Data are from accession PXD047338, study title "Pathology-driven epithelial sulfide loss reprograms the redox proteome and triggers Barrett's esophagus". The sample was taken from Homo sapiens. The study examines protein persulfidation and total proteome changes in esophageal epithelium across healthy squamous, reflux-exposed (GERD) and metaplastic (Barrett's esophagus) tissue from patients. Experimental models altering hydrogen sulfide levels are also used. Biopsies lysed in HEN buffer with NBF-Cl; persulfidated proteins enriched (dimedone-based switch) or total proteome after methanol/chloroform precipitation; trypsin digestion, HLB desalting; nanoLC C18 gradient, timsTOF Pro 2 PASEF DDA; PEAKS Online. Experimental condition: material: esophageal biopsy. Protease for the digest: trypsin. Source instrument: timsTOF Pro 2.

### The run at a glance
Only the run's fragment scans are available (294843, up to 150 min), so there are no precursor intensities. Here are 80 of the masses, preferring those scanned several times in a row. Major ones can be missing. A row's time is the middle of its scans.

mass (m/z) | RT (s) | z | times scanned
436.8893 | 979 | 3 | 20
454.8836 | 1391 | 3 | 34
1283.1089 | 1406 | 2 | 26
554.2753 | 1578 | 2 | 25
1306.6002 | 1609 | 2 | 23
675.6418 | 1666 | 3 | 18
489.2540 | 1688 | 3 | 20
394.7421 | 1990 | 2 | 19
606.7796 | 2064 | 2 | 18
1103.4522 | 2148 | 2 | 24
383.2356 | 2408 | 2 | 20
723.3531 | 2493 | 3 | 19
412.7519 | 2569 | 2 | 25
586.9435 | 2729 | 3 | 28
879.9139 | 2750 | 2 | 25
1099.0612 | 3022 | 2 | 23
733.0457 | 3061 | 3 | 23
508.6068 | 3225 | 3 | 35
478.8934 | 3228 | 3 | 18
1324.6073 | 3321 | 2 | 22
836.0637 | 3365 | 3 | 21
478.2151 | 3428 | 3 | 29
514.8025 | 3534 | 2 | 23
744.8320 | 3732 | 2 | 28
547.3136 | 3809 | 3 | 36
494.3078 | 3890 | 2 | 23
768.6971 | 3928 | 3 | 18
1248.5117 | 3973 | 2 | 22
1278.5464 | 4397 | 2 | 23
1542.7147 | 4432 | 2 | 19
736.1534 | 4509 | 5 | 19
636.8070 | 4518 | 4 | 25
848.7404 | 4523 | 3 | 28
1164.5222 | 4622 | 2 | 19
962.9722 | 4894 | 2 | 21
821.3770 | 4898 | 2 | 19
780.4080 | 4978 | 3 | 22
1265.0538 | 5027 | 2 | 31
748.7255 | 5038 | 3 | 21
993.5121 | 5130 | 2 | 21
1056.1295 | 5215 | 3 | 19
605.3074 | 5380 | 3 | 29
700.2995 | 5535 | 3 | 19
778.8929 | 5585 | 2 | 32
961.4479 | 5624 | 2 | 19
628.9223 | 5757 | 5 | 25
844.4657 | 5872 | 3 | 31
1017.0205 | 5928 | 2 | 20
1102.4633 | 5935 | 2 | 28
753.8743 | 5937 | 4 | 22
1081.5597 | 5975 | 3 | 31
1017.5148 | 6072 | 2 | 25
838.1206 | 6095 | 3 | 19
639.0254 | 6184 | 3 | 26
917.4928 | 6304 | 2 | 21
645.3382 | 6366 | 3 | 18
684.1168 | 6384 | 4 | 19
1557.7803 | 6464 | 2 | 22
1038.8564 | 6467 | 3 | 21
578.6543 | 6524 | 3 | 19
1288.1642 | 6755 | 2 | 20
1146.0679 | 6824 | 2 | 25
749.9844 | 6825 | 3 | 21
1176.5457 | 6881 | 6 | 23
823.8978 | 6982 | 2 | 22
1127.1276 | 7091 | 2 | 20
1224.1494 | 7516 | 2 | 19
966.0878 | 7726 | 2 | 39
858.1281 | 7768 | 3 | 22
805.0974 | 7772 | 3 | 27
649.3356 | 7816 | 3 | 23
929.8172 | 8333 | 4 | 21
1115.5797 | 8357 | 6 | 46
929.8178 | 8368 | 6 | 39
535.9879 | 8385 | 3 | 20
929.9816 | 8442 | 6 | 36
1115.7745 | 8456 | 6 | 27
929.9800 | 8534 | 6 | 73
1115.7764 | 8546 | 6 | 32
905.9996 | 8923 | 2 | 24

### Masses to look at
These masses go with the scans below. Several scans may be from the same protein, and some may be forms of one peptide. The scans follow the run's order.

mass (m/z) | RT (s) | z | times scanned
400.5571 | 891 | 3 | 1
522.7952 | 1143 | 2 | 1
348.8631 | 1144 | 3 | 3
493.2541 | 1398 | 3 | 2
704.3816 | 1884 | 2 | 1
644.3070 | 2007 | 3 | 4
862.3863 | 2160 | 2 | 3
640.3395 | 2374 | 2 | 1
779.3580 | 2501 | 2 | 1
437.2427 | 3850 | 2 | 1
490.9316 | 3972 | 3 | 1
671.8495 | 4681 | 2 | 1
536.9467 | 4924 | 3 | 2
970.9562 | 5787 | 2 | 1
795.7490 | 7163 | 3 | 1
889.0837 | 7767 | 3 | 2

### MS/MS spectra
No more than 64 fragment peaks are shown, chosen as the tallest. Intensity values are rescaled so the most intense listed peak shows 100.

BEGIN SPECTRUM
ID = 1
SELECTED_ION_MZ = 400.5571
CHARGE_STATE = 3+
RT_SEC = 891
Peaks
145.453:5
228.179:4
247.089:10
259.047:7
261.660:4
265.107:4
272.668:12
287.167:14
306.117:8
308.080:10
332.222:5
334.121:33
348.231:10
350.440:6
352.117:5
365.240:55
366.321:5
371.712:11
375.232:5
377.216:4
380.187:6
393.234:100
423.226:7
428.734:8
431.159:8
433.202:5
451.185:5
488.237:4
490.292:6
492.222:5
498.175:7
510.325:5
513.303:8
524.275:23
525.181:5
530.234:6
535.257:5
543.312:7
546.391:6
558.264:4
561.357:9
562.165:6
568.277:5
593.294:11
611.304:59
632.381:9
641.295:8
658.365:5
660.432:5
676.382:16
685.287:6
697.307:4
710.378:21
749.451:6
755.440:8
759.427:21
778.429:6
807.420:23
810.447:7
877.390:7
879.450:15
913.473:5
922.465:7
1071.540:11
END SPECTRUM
Marked peaks:
y3	423.226
y4	524.275
y5	611.304
y6	710.378
y7	807.420
b3	393.234
b4	490.292
b6	676.382
y5-H2O	593.294
b3-H2O	375.232
b7-H2O	759.427
b8-H2O	922.465
a2	228.179
a3	365.240
internal-STM(+31.99)	352.117
internal-VSTM(+31.99)	451.185
Interpretation: RVHPVSTM(+31.99)IK
Match confidence: 90%
Protein: L-lactate dehydrogenase A chain (LDHA, P00338)

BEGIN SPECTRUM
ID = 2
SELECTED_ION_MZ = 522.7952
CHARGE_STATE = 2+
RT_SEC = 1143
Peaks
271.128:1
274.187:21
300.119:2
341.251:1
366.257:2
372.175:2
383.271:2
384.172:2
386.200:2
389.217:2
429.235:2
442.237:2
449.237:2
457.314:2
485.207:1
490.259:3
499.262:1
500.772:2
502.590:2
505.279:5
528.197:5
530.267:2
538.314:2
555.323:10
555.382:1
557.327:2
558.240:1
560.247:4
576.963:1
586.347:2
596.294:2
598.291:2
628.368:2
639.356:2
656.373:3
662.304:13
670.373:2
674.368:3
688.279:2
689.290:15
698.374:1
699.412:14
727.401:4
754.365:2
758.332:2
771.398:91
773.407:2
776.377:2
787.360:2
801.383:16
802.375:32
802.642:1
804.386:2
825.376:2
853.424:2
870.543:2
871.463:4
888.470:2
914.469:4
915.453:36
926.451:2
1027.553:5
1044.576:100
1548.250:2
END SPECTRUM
Marked peaks:
y2	274.187
y3	389.217
y4	490.259
y6	662.304
b3	383.271
b5	555.323
b6	656.373
b7	771.398
b7++	386.200
y7-NH3	801.383
y8-NH3	914.469
b3-NH3	366.257
b6-NH3	639.356
b7-NH3	754.365
prec	1044.576
internal-LRGD	442.237
Interpretation: LLRGDTDVR
Match confidence: 95%
Protein: Kunitz-type protease inhibitor 1 (SPINT1, O43278)

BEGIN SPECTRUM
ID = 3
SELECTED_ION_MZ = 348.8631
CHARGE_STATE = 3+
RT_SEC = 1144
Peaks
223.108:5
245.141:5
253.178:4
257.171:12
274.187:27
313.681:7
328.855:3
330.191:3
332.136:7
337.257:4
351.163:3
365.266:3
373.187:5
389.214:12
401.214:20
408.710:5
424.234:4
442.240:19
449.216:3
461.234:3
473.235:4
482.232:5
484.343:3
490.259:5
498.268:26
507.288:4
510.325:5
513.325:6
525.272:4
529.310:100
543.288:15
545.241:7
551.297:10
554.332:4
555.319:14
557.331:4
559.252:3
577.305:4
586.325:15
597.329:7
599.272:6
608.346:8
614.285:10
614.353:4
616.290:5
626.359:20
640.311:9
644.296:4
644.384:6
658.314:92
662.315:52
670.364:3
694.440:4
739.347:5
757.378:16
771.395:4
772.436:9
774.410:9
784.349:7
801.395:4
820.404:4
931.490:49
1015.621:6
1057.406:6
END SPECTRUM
Same neutral mass as scan 2, at another charge and at about the same time. The peaks in common include scan 2's b5, b7, y2, y3, y4 and y6.
Marked peaks:
y2	274.187
y3	389.214
y4	490.259
y6	662.315
y8	931.490
b5	555.319
b7	771.395
y4-NH3	473.235
y6-H2O	644.296
y7-NH3	801.395
b3-H2O	365.266
internal-LRGD	442.240
Interpretation: LLRGDTDVR
Match confidence: 98%
Protein: Kunitz-type protease inhibitor 1 (SPINT1, O43278)

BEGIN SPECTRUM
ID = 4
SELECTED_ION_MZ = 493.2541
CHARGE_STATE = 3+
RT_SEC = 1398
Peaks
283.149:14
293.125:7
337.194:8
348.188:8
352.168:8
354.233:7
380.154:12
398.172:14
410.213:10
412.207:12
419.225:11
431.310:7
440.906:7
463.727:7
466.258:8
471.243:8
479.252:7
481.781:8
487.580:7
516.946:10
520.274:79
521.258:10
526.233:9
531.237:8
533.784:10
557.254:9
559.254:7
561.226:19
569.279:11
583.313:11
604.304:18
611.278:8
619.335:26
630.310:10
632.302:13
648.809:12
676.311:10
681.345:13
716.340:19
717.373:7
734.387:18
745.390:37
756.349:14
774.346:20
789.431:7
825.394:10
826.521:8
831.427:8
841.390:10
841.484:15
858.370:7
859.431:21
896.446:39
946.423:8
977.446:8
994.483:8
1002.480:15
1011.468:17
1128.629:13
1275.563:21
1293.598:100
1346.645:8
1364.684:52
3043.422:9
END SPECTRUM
Marked peaks:
y3	348.188
y4	419.225
y5	520.274
y6	619.335
y8	896.446
y9	1011.468
y13	1364.684
b7	745.390
b8	859.431
b6-NH3++	283.149
b9-NH3++	471.243
prec-NH3+++	487.580
Interpretation: IVS(-18.01)GKDYNVTANSK
Match confidence: 80%
Other possibilities: IVSGKD(-18.01)YNVTANSK [5%]
These differ only in where the modification sits.
Protein: L-lactate dehydrogenase A chain (LDHA, P00338)

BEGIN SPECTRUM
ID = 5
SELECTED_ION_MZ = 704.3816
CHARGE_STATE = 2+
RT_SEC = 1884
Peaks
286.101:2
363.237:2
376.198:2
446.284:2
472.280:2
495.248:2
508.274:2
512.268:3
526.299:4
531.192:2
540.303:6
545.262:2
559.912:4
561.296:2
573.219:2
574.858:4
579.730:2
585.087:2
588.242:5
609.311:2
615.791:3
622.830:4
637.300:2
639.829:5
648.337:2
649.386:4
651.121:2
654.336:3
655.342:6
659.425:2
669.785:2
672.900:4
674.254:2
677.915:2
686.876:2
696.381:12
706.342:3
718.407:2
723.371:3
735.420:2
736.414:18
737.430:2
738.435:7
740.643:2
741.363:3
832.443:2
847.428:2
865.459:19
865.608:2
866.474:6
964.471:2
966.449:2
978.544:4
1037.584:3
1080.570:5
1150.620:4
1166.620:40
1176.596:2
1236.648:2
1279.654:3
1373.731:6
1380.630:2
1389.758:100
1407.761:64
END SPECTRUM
Marked peaks:
y6	649.386
y7	736.414
y8	865.459
y9	978.544
y10++	540.303
y11	1166.620
y7-H2O	718.407
prec	1407.761
Interpretation: QISTLESVSTSKK
Match confidence: 99%
Protein: E3 UFM1-protein ligase 1 (UFL1, O94874)

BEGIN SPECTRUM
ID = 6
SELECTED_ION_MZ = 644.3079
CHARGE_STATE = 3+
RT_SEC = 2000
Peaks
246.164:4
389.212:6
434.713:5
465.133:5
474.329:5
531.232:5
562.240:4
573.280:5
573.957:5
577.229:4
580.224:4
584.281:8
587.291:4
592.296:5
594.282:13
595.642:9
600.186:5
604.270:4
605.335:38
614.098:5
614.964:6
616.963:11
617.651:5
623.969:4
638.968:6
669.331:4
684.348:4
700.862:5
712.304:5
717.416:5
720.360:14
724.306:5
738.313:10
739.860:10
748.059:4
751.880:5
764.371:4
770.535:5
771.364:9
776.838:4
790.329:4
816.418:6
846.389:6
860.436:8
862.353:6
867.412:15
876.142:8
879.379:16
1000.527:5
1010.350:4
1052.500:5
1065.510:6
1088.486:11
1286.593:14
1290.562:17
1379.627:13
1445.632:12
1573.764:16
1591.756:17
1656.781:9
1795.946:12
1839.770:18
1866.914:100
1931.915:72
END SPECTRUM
Marked peaks:
y5	605.335
y6	720.360
y7	867.412
y9	1052.500
y10++	584.281
b6	764.371
b7	879.379
b12++	712.304
b7-NH3	862.353
Interpretation: MKLVM(+31.99)EDGKM(+15.99)DPVAYR
Match confidence: 25%
Other possibilities: M(+31.99)KLVMEDGKM(+15.99)DPVAYR [15%]
These differ only in where the modification sits.
Protein: Glutamine--tRNA ligase (QARS1, P47897), if the peptide is right

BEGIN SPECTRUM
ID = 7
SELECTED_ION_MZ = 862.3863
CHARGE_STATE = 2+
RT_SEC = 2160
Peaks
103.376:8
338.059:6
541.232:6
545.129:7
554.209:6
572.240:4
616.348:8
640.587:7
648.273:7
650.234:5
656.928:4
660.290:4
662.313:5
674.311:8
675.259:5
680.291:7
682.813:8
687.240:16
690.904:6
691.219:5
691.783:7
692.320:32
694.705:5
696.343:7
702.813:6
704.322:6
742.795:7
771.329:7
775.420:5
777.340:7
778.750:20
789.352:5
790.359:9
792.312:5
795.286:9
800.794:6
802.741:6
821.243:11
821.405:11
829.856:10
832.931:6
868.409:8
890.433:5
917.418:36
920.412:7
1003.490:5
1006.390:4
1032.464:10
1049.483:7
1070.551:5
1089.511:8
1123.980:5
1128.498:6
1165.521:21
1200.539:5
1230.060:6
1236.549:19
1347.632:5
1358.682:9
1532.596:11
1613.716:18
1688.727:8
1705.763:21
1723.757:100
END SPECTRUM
Marked peaks:
y8	917.418
y10	1165.521
y11	1236.549
y12++	682.813
y15++	790.359
b8	660.290
b11	1032.464
y6-NH3	675.259
y12-NH3++	674.311
b7-H2O	541.232
b9-H2O	789.352
b16-NH3	1532.596
prec	1723.757
Interpretation: GSSGAQATFPQGPSM(+15.99)ER
Match confidence: 99%
Protein: Kunitz-type protease inhibitor 1 (SPINT1, O43278)

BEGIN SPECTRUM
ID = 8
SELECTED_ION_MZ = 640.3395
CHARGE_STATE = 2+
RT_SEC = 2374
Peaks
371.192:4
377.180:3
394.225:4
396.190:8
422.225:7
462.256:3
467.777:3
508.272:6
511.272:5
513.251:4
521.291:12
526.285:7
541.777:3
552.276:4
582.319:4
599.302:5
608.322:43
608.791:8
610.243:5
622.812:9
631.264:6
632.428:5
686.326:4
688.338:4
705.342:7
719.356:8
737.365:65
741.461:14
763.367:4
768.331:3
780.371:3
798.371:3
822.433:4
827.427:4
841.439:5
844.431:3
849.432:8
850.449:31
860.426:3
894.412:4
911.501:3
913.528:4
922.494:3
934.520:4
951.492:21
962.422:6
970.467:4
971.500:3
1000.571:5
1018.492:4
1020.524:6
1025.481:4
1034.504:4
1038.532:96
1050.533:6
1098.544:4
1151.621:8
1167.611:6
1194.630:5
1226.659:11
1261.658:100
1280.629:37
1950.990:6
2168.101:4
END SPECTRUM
Compared with scan 5, this peptide measures about 128.08 Da lighter. Shifted by that mass: that scan's y6 to 521.291 (y5 here), y7 to 608.322 (y6 here), y8 to 737.365 (y7 here), y9 to 850.449 (y8 here), y11 to 1038.532 (y10 here).
Marked peaks:
y4	422.225
y5	521.291
y6	608.322
y7	737.365
y8	850.449
y9	951.492
y10	1038.532
y11	1151.621
y7-H2O	719.356
y10-H2O	1020.524
b5-NH3	526.285
b8-NH3	841.439
Interpretation: QISTLESVSTSK
Match confidence: 99%
Protein: E3 UFM1-protein ligase 1 (UFL1, O94874)

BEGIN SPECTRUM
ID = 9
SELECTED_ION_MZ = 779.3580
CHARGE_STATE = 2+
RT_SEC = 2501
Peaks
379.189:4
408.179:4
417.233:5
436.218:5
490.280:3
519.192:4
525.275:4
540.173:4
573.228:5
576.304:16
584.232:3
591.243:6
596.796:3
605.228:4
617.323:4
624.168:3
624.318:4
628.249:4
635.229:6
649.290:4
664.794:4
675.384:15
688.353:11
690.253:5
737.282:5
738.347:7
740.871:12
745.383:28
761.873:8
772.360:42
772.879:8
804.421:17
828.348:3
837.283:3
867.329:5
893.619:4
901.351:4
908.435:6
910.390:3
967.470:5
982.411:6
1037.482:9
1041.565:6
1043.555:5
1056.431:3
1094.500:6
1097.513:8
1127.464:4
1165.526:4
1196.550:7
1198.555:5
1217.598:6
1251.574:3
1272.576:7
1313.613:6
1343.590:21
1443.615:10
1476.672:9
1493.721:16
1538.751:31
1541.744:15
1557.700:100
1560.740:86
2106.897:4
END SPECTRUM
Marked peaks:
y6	576.304
y7	675.384
y8	804.421
y9	967.470
y11	1196.550
y12	1343.590
b5	591.243
b8	982.411
b5-H2O	573.228
b6-NH3	737.282
Interpretation: TLM(+15.99)DNYEVSGGTVR
Match confidence: 90%
Protein: Nuclear factor NF-kappa-B p105 subunit (NFKB1, P19838)

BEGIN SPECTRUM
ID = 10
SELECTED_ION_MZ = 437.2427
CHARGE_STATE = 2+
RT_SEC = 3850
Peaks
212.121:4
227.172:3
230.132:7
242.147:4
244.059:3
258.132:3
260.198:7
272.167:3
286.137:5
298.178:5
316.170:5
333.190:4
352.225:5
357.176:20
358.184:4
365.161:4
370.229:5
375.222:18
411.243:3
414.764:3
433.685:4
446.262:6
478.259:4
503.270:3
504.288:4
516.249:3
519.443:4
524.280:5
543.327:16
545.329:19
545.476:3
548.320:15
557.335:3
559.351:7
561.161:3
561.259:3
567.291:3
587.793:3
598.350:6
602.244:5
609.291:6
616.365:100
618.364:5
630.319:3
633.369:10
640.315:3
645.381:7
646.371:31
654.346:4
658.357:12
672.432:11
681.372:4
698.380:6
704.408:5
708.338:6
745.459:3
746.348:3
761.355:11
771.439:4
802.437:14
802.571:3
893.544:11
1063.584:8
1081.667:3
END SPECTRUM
Marked peaks:
y2	260.198
y3	375.222
y5	545.329
y6	616.365
y7	802.437
y6-H2O	598.350
a2	230.132
internal-AGI	242.147
internal-GID	286.137
internal-AGID	357.176
Interpretation: AWAGIDLK
Match confidence: 99%
Protein: Kunitz-type protease inhibitor 1 (SPINT1, O43278)

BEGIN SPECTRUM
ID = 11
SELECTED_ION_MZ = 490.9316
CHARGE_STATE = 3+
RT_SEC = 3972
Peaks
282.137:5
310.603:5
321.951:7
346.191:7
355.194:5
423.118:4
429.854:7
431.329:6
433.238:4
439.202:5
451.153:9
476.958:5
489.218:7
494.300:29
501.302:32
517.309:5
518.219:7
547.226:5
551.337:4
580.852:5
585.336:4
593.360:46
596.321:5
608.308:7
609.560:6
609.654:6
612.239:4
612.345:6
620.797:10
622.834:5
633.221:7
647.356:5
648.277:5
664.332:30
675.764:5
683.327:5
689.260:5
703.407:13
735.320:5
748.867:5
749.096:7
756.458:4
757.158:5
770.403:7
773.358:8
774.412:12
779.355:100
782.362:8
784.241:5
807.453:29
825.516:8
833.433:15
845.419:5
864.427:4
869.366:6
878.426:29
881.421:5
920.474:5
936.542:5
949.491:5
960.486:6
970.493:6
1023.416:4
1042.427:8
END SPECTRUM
Marked peaks:
y4	494.300
y5	593.360
y7	807.453
y8	970.493
b5	501.302
b6	664.332
b7	779.355
b8	878.426
b9-NH3	960.486
Interpretation: KTVTAM(+31.99)DVVYALK
Match confidence: 40%
Protein: Histone H4 (H4C1, P62805), if the peptide is right

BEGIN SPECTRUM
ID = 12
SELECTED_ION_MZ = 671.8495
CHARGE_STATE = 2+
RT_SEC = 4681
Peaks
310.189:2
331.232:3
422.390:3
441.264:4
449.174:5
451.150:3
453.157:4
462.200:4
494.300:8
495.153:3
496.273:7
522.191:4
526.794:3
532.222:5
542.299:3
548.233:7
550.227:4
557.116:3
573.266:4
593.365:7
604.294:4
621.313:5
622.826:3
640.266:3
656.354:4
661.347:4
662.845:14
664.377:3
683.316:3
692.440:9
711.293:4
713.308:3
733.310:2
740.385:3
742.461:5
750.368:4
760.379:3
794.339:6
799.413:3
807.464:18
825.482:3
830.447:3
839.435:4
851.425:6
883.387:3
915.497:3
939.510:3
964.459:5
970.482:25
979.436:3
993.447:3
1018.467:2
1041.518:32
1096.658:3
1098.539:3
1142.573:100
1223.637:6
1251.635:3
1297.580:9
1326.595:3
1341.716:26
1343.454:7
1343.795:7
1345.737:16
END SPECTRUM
Marked peaks:
y3	331.232
y4	494.300
y5	593.365
y6	692.440
y7	807.464
y8	970.482
y9	1041.518
y10	1142.573
y11-H2O	1223.637
prec-H2O++	662.845
internal-TAM(+31.99)D	451.150
Interpretation: TVTAM(+31.99)DVVYALK
Match confidence: 90%
Protein: Histone H4 (H4C1, P62805)

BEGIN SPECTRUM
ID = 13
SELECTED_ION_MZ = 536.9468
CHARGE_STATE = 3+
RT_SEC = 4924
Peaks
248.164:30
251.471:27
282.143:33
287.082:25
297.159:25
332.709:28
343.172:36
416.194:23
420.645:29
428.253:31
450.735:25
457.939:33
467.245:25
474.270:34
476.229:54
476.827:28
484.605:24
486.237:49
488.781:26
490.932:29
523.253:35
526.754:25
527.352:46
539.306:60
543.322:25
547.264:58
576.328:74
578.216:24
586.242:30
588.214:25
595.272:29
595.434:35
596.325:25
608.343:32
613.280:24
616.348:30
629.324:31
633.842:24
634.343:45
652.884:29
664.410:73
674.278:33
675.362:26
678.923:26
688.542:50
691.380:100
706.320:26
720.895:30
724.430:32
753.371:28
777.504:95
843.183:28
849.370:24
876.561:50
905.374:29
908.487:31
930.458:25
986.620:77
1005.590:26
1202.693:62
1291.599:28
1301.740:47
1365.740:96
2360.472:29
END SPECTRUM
Marked peaks:
y5	527.352
y6	664.410
y6++	332.709
y8	876.561
y10++	576.328
y11++	633.842
y12	1365.740
Interpretation: NEVDM(+15.99)QVLHLLGPK
Match confidence: 99%
Protein: Glutamine--tRNA ligase (QARS1, P47897)

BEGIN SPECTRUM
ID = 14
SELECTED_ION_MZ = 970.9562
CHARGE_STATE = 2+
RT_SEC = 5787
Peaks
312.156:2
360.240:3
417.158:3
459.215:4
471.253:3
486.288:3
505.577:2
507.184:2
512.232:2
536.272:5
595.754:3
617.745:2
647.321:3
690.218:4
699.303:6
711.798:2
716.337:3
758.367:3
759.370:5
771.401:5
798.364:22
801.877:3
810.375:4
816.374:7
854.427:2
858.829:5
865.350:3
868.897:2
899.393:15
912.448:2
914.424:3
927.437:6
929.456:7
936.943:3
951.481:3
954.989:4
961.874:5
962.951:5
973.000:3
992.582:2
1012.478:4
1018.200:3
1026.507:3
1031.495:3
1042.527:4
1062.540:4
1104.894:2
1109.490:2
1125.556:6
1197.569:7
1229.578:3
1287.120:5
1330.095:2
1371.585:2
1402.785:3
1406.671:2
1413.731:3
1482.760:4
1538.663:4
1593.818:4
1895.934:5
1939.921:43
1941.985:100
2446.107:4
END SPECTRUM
Marked peaks:
y5	699.303
y7	899.393
y8	1012.478
y9	1125.556
y16++	914.424
b4	459.215
b8	816.374
b9	929.456
b10	1042.527
b3-H2O	312.156
b5-H2O	512.232
b8-H2O	798.364
internal-SEEA	417.158
Interpretation: LSEEASQALIEAYVDM(+15.99)R
Match confidence: 90%
Protein: DNA replication licensing factor MCM4 (MCM4, P33991)

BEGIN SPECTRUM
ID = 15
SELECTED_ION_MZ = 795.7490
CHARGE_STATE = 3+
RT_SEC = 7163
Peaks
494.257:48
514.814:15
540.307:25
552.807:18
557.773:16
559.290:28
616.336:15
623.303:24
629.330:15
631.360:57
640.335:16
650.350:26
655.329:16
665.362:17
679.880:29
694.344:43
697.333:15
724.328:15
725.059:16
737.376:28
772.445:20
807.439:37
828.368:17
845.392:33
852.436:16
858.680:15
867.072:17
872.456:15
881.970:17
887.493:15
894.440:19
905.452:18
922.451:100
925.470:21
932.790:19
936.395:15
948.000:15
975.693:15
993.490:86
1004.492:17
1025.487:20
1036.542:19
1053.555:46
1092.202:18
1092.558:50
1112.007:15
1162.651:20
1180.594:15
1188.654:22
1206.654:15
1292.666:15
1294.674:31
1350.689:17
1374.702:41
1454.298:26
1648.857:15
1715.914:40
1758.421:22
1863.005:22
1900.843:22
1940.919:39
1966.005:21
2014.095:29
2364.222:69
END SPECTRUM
Marked peaks:
y4	494.257
y5	623.303
y6	694.344
y8	922.451
y9	993.490
y10	1092.558
y12	1292.666
b6	650.350
b7	852.436
b9	1036.542
b11	1206.654
b17++	881.970
b8-H2O	905.452
b11-H2O	1188.654
Interpretation: LKGYTSW(+15.99)AIGLSVADLAESIM(+15.99)K
Match confidence: 90%
Protein: L-lactate dehydrogenase A chain (LDHA, P00338)

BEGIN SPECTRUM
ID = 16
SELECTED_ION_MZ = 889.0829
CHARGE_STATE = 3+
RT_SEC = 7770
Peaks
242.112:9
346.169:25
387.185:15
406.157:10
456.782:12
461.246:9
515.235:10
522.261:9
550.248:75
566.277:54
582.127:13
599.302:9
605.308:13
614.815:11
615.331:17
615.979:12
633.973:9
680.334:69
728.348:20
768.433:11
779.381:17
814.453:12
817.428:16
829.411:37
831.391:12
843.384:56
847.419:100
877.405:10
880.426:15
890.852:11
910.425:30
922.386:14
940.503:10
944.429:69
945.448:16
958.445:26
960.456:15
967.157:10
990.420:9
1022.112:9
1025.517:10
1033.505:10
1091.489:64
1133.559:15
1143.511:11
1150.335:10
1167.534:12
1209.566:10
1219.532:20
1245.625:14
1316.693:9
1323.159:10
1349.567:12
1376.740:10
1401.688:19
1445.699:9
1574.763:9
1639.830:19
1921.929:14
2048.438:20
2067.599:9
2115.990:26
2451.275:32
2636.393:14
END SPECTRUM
Marked peaks:
y4	566.277
y6	843.384
y7	944.429
y8	1091.489
y10	1349.567
y18	2115.990
b5	550.248
b8	847.419
b12	1245.625
b13	1316.693
b14	1445.699
b15	1574.763
y6-CH4SO	779.381
y7-CH4SO	880.426
b8-H2O	829.411
internal-SIGE	387.185
internal-EEF	406.157
internal-PSTLAE	599.302
Interpretation: YSIGEPTVPSTLAEEFTYNPFM(+15.99)R
Match confidence: 90%
Protein: Hydroxyacylglutathione hydrolase, mitochondrial (HAGH, Q16775)

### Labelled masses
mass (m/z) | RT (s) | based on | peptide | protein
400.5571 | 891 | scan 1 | RVHPVSTM(+31.99)IK | LDHA
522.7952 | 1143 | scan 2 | LLRGDTDVR | SPINT1
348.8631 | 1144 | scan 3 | LLRGDTDVR | SPINT1
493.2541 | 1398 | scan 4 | IVS(-18.01)GKDYNVTANSK (site uncertain) | LDHA
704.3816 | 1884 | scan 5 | QISTLESVSTSKK | UFL1
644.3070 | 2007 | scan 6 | MKLVM(+31.99)EDGKM(+15.99)DPVAYR (only a guess) | QARS1, if the peptide is right
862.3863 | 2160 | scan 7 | GSSGAQATFPQGPSM(+15.99)ER | SPINT1
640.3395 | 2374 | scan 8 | QISTLESVSTSK | UFL1
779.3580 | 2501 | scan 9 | TLM(+15.99)DNYEVSGGTVR | NFKB1
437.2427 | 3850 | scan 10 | AWAGIDLK | SPINT1
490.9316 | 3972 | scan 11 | KTVTAM(+31.99)DVVYALK (only a guess) | H4C1, if the peptide is right
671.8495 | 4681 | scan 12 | TVTAM(+31.99)DVVYALK | H4C1
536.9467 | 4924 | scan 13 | NEVDM(+15.99)QVLHLLGPK | QARS1
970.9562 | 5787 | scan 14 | LSEEASQALIEAYVDM(+15.99)R | MCM4
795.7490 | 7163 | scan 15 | LKGYTSW(+15.99)AIGLSVADLAESIM(+15.99)K | LDHA
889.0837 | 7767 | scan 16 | YSIGEPTVPSTLAEEFTYNPFM(+15.99)R | HAGH

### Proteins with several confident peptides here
- Scans 1, 4 and 15: 3 peptides of L-lactate dehydrogenase A chain (LDHA, P00338). These scans cover residues 77-90, 244-265 and 269-278 of its 332 residues.
- Scans 2, 3, 7 and 10: 3 peptides of Kunitz-type protease inhibitor 1 (SPINT1, O43278). These scans cover residues 165-172, 191-199 and 310-326 of its 529 residues.
- Scans 5 and 8: 2 peptides of E3 UFM1-protein ligase 1 (UFL1, O94874). These scans cover residues 403-415 of its 794 residues.